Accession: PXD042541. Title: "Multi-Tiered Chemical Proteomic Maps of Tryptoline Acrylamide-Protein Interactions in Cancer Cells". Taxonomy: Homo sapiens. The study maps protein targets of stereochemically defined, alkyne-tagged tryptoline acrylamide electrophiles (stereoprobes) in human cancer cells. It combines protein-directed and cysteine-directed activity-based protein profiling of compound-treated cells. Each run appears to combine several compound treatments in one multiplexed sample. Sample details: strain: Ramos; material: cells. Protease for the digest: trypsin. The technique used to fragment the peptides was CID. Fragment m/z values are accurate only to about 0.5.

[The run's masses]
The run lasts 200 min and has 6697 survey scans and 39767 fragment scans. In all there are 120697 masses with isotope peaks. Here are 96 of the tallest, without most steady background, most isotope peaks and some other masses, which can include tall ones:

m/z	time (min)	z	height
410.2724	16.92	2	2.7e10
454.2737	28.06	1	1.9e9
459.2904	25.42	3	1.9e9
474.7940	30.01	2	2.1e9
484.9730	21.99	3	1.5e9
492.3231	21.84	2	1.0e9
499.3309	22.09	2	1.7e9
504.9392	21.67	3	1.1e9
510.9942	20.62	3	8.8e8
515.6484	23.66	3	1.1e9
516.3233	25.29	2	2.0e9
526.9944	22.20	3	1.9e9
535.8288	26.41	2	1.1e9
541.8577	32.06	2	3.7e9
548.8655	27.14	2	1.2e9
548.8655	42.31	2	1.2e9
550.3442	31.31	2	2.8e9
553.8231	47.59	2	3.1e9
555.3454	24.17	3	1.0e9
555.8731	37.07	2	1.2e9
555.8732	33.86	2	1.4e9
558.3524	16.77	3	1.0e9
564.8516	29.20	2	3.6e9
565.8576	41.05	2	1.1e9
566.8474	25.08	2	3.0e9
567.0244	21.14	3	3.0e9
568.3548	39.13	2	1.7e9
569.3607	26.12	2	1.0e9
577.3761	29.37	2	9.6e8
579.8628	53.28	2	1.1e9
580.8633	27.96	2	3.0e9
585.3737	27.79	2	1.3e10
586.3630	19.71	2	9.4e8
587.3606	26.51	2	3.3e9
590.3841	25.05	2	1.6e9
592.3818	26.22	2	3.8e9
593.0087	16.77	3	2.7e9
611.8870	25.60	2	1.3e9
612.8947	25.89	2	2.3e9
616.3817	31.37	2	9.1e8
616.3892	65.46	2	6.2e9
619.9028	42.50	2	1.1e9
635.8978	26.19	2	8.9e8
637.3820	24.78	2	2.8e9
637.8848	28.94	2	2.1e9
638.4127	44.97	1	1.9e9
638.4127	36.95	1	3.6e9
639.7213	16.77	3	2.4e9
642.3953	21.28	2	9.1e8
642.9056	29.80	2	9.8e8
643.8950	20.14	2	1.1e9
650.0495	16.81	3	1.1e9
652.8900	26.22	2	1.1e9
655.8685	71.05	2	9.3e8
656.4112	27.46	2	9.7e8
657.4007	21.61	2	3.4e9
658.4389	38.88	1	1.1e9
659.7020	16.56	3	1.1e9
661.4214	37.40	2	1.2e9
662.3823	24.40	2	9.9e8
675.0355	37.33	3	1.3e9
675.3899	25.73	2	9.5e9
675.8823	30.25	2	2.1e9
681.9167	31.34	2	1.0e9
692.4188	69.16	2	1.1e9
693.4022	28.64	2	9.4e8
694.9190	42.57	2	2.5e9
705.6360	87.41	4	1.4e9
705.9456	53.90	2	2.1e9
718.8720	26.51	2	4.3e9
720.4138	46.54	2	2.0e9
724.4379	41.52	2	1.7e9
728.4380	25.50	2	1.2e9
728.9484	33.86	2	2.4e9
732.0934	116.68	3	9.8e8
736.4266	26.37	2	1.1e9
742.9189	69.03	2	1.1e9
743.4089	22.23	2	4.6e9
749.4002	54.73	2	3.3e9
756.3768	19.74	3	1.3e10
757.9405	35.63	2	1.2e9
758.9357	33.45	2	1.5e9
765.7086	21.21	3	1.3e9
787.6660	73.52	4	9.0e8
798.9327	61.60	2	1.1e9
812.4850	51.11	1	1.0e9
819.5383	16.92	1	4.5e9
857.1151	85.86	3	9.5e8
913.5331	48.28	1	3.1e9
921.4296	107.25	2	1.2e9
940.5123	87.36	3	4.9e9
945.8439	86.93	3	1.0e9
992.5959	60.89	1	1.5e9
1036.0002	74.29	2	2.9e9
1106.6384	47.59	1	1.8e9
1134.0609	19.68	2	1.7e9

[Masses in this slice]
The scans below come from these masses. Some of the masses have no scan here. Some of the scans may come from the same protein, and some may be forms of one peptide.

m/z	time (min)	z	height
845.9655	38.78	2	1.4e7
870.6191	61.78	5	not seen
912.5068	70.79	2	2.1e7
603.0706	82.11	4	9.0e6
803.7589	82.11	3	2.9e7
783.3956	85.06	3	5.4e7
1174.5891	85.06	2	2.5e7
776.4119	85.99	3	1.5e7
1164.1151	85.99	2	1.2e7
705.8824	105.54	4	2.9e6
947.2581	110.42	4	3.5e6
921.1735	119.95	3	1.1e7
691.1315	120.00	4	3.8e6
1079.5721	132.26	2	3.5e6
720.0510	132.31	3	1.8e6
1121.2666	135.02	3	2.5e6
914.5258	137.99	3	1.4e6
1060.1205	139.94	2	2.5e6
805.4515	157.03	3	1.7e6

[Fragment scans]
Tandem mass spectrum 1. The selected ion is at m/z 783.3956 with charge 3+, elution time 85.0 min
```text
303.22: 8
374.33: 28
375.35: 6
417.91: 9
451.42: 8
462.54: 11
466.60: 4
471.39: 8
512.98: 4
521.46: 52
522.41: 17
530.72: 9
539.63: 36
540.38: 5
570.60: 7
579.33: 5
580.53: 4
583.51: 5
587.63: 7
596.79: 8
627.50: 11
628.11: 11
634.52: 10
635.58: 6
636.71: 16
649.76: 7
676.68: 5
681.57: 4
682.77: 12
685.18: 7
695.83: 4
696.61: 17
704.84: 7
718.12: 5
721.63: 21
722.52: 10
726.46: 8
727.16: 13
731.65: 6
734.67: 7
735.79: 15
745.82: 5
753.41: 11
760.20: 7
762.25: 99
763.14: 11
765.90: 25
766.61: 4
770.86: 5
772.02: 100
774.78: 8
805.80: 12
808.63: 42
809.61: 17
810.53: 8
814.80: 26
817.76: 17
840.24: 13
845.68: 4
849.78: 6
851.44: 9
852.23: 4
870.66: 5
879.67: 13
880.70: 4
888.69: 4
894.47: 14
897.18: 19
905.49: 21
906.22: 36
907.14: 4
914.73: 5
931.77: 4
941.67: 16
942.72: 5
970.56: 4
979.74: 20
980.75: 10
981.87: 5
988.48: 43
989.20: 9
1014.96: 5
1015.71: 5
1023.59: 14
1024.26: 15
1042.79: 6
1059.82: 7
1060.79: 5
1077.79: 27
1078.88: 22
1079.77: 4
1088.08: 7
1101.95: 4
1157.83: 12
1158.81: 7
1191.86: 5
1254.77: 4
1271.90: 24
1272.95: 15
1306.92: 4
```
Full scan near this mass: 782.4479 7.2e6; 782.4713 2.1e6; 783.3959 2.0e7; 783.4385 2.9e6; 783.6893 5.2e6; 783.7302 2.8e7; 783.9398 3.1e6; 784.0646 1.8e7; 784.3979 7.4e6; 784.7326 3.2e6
Proposed sequence: [TMTpro]-DYLSSATDNPTASSLFAQR 99%
Source protein: Unconventional myosin-Ig (MYO1G, B0I1T2)
Peaks accounted for:
| m/z | ion |
|---|---|
| 374.33 | y3 |
| 521.46 | y4 |
| 634.52 | y5 |
| 721.63 | y6 |
| 808.63 | y7 |
| 879.67 | y8 |
| 1077.79 | y10 |
| 539.63 | y10^2 |
| 1191.86 | y11 |
| 596.79 | y11^2 |
| 1306.92 | y12 |
| 583.51 | b2 |
| 696.61 | b3 |
| 870.66 | b5 |
| 941.67 | b6 |
| 1042.79 | b7 |
| 1157.83 | b8 |
| 1271.90 | b9 |
| 636.71 | b9^2 |
| 685.18 | b10^2 |
| 735.79 | b11^2 |
| 814.80 | b13^2 |
| 914.73 | b15^2 |
| 988.48 | b16^2 |
| 1023.59 | b17^2 |
| 1254.77 | b9-17 |
| 627.50 | b9-18^2 |
| 762.25 | b12-18^2 |
| 805.80 | b13-18^2 |
| 375.35 | y3 iso1 |
| 522.41 | y4 iso1 |
| 722.52 | y6 iso1 |
| 809.61 | y7 iso1 |
| 880.70 | y8 iso1 |
| 942.72 | b6 iso1 |
| 1078.88 | y10 iso1 |
| 1158.81 | b8 iso1 |
| 1272.95 | b9 iso1 |

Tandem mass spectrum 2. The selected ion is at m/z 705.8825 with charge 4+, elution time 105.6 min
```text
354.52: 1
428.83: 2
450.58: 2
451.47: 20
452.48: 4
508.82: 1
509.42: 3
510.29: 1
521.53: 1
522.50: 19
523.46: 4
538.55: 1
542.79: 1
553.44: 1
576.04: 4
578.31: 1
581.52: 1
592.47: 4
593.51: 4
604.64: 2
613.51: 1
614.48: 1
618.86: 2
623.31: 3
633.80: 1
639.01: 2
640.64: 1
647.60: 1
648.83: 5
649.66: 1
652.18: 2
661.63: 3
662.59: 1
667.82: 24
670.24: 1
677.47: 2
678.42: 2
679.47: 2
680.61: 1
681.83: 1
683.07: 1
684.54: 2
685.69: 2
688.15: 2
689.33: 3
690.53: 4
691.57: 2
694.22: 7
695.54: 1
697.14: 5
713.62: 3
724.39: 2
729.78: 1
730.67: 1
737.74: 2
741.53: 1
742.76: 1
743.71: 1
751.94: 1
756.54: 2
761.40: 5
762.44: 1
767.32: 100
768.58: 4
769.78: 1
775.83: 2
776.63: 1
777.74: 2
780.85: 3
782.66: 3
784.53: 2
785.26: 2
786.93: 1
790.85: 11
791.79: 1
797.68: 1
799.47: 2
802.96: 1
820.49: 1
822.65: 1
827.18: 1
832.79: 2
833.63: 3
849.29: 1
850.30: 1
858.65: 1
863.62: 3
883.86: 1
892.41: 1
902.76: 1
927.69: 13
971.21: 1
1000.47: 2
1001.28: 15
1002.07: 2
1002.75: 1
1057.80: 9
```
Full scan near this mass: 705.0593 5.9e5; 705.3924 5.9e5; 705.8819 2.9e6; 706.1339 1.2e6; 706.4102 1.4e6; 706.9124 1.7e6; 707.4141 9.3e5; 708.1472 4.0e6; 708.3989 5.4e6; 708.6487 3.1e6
Proposed sequence: none found

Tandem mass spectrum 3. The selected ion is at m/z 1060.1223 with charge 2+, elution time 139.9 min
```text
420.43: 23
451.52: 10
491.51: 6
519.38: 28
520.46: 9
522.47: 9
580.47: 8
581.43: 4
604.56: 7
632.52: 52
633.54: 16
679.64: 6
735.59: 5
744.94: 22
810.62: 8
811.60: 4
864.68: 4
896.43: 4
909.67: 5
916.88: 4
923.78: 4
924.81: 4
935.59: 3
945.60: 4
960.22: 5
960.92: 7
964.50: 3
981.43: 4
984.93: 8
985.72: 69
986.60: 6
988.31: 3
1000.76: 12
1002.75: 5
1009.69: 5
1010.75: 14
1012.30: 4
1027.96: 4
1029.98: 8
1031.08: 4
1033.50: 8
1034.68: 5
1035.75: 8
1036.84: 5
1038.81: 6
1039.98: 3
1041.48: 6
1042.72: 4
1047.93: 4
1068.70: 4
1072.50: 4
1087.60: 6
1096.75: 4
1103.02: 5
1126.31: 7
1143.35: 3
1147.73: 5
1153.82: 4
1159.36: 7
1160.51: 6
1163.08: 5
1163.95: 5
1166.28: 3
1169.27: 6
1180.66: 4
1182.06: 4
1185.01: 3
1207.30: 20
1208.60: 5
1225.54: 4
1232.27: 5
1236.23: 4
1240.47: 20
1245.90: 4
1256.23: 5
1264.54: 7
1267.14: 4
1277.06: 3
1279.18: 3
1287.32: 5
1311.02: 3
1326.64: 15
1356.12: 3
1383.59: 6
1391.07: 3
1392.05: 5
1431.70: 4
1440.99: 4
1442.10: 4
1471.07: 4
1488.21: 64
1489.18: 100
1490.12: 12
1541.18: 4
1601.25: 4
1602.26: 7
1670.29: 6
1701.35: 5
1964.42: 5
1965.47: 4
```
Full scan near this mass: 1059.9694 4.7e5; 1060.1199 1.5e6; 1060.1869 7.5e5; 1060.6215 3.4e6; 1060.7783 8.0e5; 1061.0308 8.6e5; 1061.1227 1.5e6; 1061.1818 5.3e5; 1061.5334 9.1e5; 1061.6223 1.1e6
Proposed sequence: [TMTpro]-DVIPPLEQLMVEK[TMTpro] 99%
Source protein: Rho GTPase-activating protein 15 (ARHGAP15, Q53QZ3)
Peaks accounted for:
| m/z | ion |
|---|---|
| 451.52 | y1 |
| 580.47 | y2 |
| 679.64 | y3 |
| 810.62 | y4 |
| 923.78 | y5 |
| 1180.66 | y7 |
| 1488.21 | y10 |
| 420.43 | b1 |
| 519.38 | b2 |
| 632.52 | b3 |
| 1068.70 | b7 |
| 1440.99 | b10 |
| 491.51 | a2 |
| 604.56 | a3 |
| 520.46 | b2 iso1 |
| 633.54 | b3 iso1 |
| 811.60 | y4 iso1 |
| 1442.10 | b10 iso1 |

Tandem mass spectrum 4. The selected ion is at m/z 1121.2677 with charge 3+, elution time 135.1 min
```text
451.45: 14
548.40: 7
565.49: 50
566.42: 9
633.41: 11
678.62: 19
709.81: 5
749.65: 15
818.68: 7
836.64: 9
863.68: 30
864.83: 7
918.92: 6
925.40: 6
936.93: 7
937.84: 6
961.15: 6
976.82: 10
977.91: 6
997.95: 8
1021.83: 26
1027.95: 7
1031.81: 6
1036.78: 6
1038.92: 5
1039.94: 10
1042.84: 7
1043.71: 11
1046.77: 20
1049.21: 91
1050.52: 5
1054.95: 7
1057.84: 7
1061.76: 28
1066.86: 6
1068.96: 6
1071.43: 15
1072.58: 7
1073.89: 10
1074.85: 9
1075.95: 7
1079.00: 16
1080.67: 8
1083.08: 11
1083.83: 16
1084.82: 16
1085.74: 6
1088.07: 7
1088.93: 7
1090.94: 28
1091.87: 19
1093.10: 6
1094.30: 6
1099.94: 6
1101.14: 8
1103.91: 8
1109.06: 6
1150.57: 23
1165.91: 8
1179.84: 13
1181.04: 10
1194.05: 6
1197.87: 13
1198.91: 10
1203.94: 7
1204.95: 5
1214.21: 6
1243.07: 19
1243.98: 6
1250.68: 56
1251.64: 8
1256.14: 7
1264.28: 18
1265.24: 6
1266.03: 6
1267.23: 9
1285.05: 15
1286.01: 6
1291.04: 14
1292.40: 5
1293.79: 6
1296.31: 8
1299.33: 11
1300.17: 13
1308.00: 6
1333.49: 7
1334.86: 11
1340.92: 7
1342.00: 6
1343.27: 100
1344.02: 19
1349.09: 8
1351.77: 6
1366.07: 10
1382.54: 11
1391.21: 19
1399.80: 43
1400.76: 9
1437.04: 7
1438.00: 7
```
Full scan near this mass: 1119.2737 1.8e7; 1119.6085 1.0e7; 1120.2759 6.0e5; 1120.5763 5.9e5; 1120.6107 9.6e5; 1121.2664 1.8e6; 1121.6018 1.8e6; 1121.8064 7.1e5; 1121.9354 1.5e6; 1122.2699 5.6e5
Proposed sequence: TVPPAVTGITFLSGGQSEEEASINLNAINK[TMTpro] 99%
Source protein: Fructose-bisphosphate aldolase A (ALDOA, P04075)
Peaks accounted for:
| m/z | ion |
|---|---|
| 451.45 | y1 |
| 678.62 | y3 |
| 749.65 | y4 |
| 863.68 | y5 |
| 976.82 | y6 |
| 1090.94 | y7 |
| 1203.94 | y8 |
| 1291.04 | y9 |
| 1039.94 | y17^2 |
| 1083.08 | y18^2 |
| 1349.09 | y23^2 |
| 836.64 | b9 |
| 1197.87 | b12 |
| 1036.78 | b21^2 |
| 818.68 | b9-18 |
| 1179.84 | b12-18 |
| 565.49 | y2 or b6 |
| 864.83 | y5 iso1 |
| 977.91 | y6 iso1 |
| 1091.87 | y7 iso1 |
| 1198.91 | b12 iso1 |
| 1204.95 | y8 iso1 |

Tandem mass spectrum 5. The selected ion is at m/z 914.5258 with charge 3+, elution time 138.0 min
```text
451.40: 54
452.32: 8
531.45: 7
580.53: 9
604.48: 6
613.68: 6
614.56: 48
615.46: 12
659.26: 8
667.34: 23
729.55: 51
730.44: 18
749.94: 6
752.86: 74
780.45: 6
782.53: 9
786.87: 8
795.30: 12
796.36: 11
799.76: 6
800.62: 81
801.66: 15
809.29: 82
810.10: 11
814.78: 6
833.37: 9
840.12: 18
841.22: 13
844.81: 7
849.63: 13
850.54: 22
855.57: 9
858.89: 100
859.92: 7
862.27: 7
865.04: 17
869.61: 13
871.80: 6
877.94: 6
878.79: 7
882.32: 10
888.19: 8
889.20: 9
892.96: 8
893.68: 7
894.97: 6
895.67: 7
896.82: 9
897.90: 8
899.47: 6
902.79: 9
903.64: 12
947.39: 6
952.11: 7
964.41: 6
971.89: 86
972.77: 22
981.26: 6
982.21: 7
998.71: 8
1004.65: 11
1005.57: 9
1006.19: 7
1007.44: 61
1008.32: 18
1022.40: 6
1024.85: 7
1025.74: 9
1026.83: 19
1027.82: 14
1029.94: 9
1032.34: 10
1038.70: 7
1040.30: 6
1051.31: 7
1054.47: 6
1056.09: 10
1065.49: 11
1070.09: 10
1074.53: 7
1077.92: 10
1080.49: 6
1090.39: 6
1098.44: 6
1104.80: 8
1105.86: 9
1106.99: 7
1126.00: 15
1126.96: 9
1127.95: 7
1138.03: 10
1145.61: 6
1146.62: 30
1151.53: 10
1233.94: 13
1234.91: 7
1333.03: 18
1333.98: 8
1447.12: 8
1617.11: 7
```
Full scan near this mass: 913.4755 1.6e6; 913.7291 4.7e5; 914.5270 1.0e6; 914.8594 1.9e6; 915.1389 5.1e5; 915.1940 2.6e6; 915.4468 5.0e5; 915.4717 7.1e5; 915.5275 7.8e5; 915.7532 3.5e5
Proposed sequence: [TMTpro]-LIQSEETQVNGIVILADYK[TMTpro] 99%
Source protein: Alpha-tocopherol transfer protein-like (TTPAL, Q9BTX7)
Peaks accounted for:
| m/z | ion |
|---|---|
| 451.40 | y1 |
| 614.56 | y2 |
| 729.55 | y3 |
| 800.62 | y4 |
| 1026.83 | y6 |
| 1126.00 | y7 |
| 869.61 | y13^2 |
| 531.45 | b2 |
| 1004.65 | b6 |
| 1105.86 | b7 |
| 1233.94 | b8 |
| 1333.03 | b9 |
| 667.34 | b9^2 |
| 1447.12 | b10 |
| 752.86 | b11^2 |
| 1617.11 | b12 |
| 809.29 | b12^2 |
| 858.89 | b13^2 |
| 971.89 | b15^2 |
| 1007.44 | b16^2 |
| 1146.62 | b18^2 |
| 782.53 | y4-18 |
| 895.67 | y5-18 |
| 849.63 | b13-18^2 |
| 452.32 | y1 iso1 |
| 615.46 | y2 iso1 |
| 730.44 | y3 iso1 |
| 801.66 | y4 iso1 |
| 1005.57 | b6 iso1 |
| 1027.82 | y6 iso1 |
| 1106.99 | b7 iso1 |
| 1126.96 | y7 iso1 |
| 1234.91 | b8 iso1 |
| 1333.98 | b9 iso1 |

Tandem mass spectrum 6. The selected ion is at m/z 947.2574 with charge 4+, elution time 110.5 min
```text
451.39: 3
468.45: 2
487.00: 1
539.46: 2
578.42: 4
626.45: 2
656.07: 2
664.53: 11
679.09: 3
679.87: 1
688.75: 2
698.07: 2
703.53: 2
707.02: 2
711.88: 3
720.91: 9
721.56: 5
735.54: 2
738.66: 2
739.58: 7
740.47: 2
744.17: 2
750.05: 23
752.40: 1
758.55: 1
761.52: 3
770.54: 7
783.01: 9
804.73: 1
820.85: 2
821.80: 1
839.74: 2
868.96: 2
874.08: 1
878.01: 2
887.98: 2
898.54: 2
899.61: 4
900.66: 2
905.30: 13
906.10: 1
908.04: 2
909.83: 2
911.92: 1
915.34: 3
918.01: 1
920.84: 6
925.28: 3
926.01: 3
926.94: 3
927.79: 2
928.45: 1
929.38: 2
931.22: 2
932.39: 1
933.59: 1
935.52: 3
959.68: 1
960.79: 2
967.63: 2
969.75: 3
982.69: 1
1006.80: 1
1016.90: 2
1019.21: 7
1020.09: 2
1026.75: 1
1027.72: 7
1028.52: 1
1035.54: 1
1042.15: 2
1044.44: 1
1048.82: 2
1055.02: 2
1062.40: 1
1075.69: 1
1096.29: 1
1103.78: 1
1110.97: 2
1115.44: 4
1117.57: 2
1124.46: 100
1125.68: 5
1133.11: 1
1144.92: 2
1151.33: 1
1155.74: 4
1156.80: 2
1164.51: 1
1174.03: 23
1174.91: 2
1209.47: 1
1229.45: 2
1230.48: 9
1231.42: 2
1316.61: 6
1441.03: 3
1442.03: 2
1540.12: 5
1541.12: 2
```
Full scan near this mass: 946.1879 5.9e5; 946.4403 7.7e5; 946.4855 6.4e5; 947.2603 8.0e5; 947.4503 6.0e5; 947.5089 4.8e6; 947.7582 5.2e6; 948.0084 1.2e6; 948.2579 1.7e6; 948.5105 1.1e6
Proposed sequence: [TMTpro]-YASIC[Carbamidomethyl]QQN[Deamidated]GIVPIVEPEILPDGDHDLK[TMTpro]R 85%
Source protein: Fructose-bisphosphate aldolase A (ALDOA, P04075) (or a close relative)
Peaks accounted for:
| m/z | ion |
|---|---|
| 679.09 | y9^2 |
| 735.54 | y10^2 |
| 905.30 | y13^2 |
| 969.75 | y14^2 |
| 1019.21 | y15^2 |
| 1124.46 | y17^2 |
| 750.05 | y17^3 |
| 1174.03 | y18^2 |
| 783.01 | y18^3 |
| 1230.48 | y19^2 |
| 1316.61 | y21^2 |
| 468.45 | b1 |
| 539.46 | b2 |
| 739.58 | b4 |
| 899.61 | b5 |
| 1027.72 | b6 |
| 1155.74 | b7 |
| 664.53 | b9^2 |
| 720.91 | b10^2 |
| 925.28 | b14^2 |
| 721.56 | b4-18 |
| 740.47 | b4 iso1 |
| 900.66 | b5 iso1 |
| 1028.52 | b6 iso1 |
| 1156.80 | b7 iso1 |

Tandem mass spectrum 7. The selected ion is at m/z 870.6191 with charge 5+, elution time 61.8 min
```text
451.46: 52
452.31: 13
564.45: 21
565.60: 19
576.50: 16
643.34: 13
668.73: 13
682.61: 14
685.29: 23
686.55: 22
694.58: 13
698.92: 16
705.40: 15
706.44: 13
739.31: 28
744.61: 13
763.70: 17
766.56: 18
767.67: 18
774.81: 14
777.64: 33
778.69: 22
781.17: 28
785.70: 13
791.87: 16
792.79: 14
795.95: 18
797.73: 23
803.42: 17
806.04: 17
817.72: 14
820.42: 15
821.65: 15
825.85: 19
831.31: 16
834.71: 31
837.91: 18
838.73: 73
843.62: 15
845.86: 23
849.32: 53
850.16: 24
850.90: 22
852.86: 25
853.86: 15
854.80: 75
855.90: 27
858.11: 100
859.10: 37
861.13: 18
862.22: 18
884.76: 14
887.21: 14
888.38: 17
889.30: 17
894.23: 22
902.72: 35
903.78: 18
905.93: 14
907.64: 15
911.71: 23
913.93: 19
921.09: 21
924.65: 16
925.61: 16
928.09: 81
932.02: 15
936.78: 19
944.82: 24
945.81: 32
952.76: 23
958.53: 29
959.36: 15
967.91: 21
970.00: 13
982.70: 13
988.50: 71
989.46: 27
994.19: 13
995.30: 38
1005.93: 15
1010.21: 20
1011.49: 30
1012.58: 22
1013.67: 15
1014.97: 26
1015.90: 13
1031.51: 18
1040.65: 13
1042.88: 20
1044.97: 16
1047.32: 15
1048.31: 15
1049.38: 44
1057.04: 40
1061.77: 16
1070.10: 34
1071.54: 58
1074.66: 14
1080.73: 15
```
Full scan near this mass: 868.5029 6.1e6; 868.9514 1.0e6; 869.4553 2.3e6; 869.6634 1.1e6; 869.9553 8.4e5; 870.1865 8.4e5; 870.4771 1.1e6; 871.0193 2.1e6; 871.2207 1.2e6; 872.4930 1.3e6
Proposed sequence: unassigned

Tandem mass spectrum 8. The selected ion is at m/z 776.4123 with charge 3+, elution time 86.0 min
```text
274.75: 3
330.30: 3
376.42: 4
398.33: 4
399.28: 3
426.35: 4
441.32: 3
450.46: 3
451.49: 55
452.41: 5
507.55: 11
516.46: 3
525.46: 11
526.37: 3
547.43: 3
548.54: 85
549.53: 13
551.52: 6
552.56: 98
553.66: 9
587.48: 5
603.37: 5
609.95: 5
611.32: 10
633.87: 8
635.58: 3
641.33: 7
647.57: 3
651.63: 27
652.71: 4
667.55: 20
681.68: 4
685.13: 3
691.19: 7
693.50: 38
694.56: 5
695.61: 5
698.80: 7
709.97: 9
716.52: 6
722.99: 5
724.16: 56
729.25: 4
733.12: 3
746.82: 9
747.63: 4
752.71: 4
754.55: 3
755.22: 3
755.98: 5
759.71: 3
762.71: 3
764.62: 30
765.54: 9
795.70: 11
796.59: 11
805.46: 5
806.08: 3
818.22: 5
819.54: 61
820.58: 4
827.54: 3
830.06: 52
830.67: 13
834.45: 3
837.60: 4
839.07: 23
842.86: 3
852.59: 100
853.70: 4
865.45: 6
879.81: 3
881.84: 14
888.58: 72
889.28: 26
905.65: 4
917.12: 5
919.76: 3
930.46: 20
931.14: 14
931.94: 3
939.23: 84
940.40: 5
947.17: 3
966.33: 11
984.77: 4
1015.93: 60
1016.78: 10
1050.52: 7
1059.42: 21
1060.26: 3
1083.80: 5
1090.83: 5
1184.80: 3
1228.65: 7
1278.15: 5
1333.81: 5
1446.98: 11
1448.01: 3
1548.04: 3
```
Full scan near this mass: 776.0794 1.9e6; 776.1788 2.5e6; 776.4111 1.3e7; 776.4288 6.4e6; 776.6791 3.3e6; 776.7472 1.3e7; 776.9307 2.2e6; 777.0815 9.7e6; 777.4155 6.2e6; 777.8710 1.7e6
Proposed sequence: [TMTpro]-AMWPDGQQDITEVTK[TMTpro] 99%
Source protein: Unconventional myosin-Ig (MYO1G, B0I1T2)
Peaks accounted for:
| m/z | ion |
|---|---|
| 451.49 | y1 |
| 552.56 | y2 |
| 651.63 | y3 |
| 881.84 | y5 |
| 818.22 | y12^2 |
| 376.42 | b1 |
| 507.55 | b2 |
| 693.50 | b3 |
| 905.65 | b5 |
| 1090.83 | b7 |
| 609.95 | b8^2 |
| 1333.81 | b9 |
| 667.55 | b9^2 |
| 1446.98 | b10 |
| 724.16 | b10^2 |
| 1548.04 | b11 |
| 839.07 | b12^2 |
| 888.58 | b13^2 |
| 939.23 | b14^2 |
| 830.06 | b12-18^2 |
| 452.41 | y1 iso1 |
| 553.66 | y2 iso1 |
| 652.71 | y3 iso1 |
| 694.56 | b3 iso1 |
| 1448.01 | b10 iso1 |

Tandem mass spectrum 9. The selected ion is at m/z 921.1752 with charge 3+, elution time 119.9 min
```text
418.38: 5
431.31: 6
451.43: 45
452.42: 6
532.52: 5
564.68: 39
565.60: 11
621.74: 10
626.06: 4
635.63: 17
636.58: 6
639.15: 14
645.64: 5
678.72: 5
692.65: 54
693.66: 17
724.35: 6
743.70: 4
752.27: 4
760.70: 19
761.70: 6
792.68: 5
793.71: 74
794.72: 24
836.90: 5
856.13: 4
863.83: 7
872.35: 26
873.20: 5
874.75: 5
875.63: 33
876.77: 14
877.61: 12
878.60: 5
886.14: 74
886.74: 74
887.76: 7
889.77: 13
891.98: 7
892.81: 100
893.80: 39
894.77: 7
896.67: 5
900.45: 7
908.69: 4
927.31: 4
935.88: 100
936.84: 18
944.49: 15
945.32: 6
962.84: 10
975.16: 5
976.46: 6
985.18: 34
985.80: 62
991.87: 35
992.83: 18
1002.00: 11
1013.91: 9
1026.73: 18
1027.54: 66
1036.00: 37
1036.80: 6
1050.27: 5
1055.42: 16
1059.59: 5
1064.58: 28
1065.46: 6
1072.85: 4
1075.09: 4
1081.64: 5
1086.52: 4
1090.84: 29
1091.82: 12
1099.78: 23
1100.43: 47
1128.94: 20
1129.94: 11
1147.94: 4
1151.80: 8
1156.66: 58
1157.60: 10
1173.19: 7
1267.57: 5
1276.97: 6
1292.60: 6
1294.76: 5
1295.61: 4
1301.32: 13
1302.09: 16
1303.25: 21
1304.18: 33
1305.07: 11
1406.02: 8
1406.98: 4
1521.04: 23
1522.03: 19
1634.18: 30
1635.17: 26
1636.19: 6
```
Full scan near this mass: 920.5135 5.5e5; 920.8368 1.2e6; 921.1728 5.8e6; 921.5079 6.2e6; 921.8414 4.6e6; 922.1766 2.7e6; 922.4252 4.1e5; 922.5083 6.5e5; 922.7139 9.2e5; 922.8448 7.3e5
Proposed sequence: [TMTpro]-LNLDDSQWEDIHVVTGALK[TMTpro] 99%
Source protein: Rho GTPase-activating protein 15 (ARHGAP15, Q53QZ3)
Peaks accounted for:
| m/z | ion |
|---|---|
| 451.43 | y1 |
| 564.68 | y2 |
| 635.63 | y3 |
| 692.65 | y4 |
| 793.71 | y5 |
| 892.81 | y6 |
| 991.87 | y7 |
| 1128.94 | y8 |
| 621.74 | y9^2 |
| 836.90 | y12^2 |
| 944.49 | y14^2 |
| 1002.00 | y15^2 |
| 418.38 | b1 |
| 532.52 | b2 |
| 645.64 | b3 |
| 760.70 | b4 |
| 875.63 | b5 |
| 962.84 | b6 |
| 1090.84 | b7 |
| 1276.97 | b8 |
| 639.15 | b8^2 |
| 1406.02 | b9 |
| 1521.04 | b10 |
| 1634.18 | b11 |
| 886.14 | b12^2 |
| 935.88 | b13^2 |
| 985.18 | b14^2 |
| 1036.00 | b15^2 |
| 1099.78 | b17^2 |
| 874.75 | y6-18 |
| 1072.85 | b7-18 |
| 1026.73 | b15-18^2 |
| 1055.42 | b16-18^2 |
| 452.42 | y1 iso1 |
| 565.60 | y2 iso1 |
| 636.58 | y3 iso1 |
| 693.66 | y4 iso1 |
| 761.70 | b4 iso1 |
| 794.72 | y5 iso1 |
| 876.77 | b5 iso1 |
| 893.80 | y6 iso1 |
| 992.83 | y7 iso1 |
| 1091.82 | b7 iso1 |
| 1129.94 | y8 iso1 |
| 1406.98 | b9 iso1 |
| 1522.03 | b10 iso1 |
| 1635.17 | b11 iso1 |

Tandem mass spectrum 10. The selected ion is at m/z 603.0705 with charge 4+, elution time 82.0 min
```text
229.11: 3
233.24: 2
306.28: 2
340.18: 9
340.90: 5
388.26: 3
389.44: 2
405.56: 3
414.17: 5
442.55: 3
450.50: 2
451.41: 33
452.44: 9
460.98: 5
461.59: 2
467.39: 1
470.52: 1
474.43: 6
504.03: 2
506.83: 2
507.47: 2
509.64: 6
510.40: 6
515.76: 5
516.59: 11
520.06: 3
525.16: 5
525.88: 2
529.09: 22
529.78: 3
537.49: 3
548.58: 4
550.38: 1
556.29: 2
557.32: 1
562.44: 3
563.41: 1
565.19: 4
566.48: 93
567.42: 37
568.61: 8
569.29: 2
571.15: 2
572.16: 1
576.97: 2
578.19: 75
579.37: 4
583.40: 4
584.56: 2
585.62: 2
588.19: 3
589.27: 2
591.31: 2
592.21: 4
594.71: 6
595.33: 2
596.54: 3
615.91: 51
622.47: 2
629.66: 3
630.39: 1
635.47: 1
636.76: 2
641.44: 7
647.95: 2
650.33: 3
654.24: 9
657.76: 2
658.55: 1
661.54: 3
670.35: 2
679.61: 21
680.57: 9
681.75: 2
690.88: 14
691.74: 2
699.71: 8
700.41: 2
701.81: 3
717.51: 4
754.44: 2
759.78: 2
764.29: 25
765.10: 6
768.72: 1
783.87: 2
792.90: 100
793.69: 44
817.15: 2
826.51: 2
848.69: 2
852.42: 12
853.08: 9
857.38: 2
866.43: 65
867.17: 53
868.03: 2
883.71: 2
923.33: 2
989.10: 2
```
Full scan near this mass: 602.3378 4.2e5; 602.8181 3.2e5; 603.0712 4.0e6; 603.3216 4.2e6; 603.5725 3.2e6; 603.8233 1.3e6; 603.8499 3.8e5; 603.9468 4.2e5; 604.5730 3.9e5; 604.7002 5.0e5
Proposed sequence: [TMTpro]-HYAGDVTYSVEGFIDK[TMTpro] 99%
Source protein: Unconventional myosin-Ig (MYO1G, B0I1T2)
Peaks accounted for:
| m/z | ion |
|---|---|
| 451.41 | y1 |
| 566.48 | y2 |
| 679.61 | y3 |
| 340.18 | y3^2 |
| 699.71 | b10^2 |
| 764.29 | b11^2 |
| 661.54 | y3-18 |
| 452.44 | y1 iso1 |
| 567.42 | y2 iso1 |
| 680.57 | y3 iso1 |

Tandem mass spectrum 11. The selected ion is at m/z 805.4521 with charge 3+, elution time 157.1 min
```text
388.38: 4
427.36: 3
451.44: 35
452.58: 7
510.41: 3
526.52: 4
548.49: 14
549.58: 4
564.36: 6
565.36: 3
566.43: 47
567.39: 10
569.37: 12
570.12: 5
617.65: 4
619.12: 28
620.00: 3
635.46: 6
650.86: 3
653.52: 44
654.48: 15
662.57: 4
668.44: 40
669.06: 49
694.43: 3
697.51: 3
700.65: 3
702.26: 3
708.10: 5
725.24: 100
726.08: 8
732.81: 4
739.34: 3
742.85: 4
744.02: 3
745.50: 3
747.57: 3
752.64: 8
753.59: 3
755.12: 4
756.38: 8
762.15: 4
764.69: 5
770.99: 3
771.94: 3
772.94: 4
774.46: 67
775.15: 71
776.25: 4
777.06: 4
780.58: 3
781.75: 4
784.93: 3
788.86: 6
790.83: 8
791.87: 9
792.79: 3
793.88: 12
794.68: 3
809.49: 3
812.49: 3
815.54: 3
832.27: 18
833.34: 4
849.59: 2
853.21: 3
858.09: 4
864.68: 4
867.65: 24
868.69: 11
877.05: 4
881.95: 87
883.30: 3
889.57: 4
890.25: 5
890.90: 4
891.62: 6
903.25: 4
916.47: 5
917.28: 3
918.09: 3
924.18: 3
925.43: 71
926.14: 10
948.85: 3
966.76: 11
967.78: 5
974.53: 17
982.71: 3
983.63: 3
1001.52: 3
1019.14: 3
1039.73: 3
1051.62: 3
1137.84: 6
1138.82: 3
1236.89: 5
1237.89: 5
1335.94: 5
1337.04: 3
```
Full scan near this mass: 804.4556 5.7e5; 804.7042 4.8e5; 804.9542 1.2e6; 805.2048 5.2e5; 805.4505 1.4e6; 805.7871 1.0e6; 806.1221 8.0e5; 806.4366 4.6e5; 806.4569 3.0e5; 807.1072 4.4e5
Proposed sequence: [TMTpro]-SMESADLVVVLVDVSDK[TMTpro] 99%
Source protein: GTPase Era, mitochondrial (ERAL1, O75616)
Peaks accounted for:
| m/z | ion |
|---|---|
| 451.44 | y1 |
| 566.43 | y2 |
| 653.52 | y3 |
| 752.64 | y4 |
| 867.65 | y5 |
| 966.76 | y6 |
| 569.37 | b8^2 |
| 619.12 | b9^2 |
| 668.44 | b10^2 |
| 725.24 | b11^2 |
| 774.46 | b12^2 |
| 832.27 | b13^2 |
| 548.49 | y2-18 |
| 849.59 | y5-18 |
| 881.95 | b14^2 or y14^2 |
| 925.43 | b15^2 or b6 |
| 452.58 | y1 iso1 |
| 549.58 | y2-18 iso1 |
| 567.39 | y2 iso1 |
| 654.48 | y3 iso1 |
| 753.59 | y4 iso1 |
| 868.69 | y5 iso1 |
| 967.78 | y6 iso1 |

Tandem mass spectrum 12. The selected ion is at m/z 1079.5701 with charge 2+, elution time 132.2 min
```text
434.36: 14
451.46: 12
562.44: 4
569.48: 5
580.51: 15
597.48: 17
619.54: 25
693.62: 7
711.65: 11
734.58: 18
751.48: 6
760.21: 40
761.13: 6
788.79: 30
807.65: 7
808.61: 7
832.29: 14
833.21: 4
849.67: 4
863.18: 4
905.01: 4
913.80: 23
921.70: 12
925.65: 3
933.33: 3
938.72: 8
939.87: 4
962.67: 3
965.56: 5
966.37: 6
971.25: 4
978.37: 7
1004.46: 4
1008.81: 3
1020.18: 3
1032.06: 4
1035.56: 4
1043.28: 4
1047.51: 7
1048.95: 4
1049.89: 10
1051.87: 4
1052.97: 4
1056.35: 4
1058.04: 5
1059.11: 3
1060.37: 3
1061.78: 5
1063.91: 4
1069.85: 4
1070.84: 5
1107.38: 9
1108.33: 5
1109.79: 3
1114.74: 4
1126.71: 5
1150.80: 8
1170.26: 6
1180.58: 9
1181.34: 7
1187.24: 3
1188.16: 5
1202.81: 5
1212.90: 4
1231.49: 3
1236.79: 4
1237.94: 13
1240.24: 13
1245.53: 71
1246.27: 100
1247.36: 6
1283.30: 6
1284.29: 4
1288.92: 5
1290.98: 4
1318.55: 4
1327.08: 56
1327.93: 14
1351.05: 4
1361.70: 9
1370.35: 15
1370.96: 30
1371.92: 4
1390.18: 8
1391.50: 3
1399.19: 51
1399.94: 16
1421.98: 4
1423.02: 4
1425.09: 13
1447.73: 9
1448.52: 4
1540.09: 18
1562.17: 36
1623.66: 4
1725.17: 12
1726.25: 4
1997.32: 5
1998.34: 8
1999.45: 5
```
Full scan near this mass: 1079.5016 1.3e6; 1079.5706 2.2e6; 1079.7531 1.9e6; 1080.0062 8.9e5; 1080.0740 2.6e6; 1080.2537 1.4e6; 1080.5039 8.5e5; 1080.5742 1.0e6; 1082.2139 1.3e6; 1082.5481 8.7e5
Proposed sequence: [TMTpro]-EYPNLSTSLDDAFLLR 99%
Source protein: Alpha-tocopherol transfer protein-like (TTPAL, Q9BTX7)
Peaks accounted for:
| m/z | ion |
|---|---|
| 619.54 | y5 |
| 734.58 | y6 |
| 849.67 | y7 |
| 962.67 | y8 |
| 1049.89 | y9 |
| 1150.80 | y10 |
| 1237.94 | y11 |
| 1351.05 | y12 |
| 1562.17 | y14 |
| 1725.17 | y15 |
| 863.18 | y15^2 |
| 434.36 | b1 |
| 597.48 | b2 |
| 921.70 | b5 |
| 1008.81 | b6 |
| 1109.79 | b7 |
| 1425.09 | b10 |
| 1540.09 | b11 |
| 580.51 | b2-17 |
| 569.48 | a2 |
| 1070.84 | p-18^2 |
| 1726.25 | y15 iso1 |

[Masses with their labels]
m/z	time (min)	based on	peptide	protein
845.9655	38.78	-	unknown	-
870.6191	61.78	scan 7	unknown	-
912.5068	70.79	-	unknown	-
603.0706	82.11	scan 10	[TMTpro]-HYAGDVTYSVEGFIDK[TMTpro]	MYO1G
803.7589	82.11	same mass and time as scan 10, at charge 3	[TMTpro]-HYAGDVTYSVEGFIDK[TMTpro]	MYO1G
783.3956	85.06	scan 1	[TMTpro]-DYLSSATDNPTASSLFAQR	MYO1G
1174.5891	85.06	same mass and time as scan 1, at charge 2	[TMTpro]-DYLSSATDNPTASSLFAQR	MYO1G
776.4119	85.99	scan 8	[TMTpro]-AMWPDGQQDITEVTK[TMTpro]	MYO1G
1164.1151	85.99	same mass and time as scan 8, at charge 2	[TMTpro]-AMWPDGQQDITEVTK[TMTpro]	MYO1G
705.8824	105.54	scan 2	unknown	-
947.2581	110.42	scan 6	[TMTpro]-YASIC[Carbamidomethyl]QQN[Deamidated]GIVPIVEPEILPDGDHDLK[TMTpro]R	ALDOA (or a close relative)
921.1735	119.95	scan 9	[TMTpro]-LNLDDSQWEDIHVVTGALK[TMTpro]	ARHGAP15
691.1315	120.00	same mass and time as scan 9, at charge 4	[TMTpro]-LNLDDSQWEDIHVVTGALK[TMTpro]	ARHGAP15
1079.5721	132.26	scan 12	[TMTpro]-EYPNLSTSLDDAFLLR	TTPAL
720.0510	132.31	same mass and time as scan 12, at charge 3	[TMTpro]-EYPNLSTSLDDAFLLR	TTPAL
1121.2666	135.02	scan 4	TVPPAVTGITFLSGGQSEEEASINLNAINK[TMTpro]	ALDOA
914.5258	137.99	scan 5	[TMTpro]-LIQSEETQVNGIVILADYK[TMTpro]	TTPAL
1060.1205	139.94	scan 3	[TMTpro]-DVIPPLEQLMVEK[TMTpro]	ARHGAP15
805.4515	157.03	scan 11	[TMTpro]-SMESADLVVVLVDVSDK[TMTpro]	ERAL1

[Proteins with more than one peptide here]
- Scans 1, 8 and 10: 3 peptides of Unconventional myosin-Ig (MYO1G, B0I1T2). These scans cover residues 519-534, 557-571 and 838-856 of its 1018 residues.
- Scans 3 and 9: 2 peptides of Rho GTPase-activating protein 15 (ARHGAP15, Q53QZ3). These scans cover residues 70-82 and 338-356 of its 475 residues.
- Scans 4 and 6: 2 peptides of Fructose-bisphosphate aldolase A (ALDOA, P04075). These scans cover residues 174-201 and 260-289 of its 364 residues. 1 of the peptides could also come from a close relative.
- Scans 5 and 12: 2 peptides of Alpha-tocopherol transfer protein-like (TTPAL, Q9BTX7). These scans cover residues 68-83 and 172-190 of its 342 residues.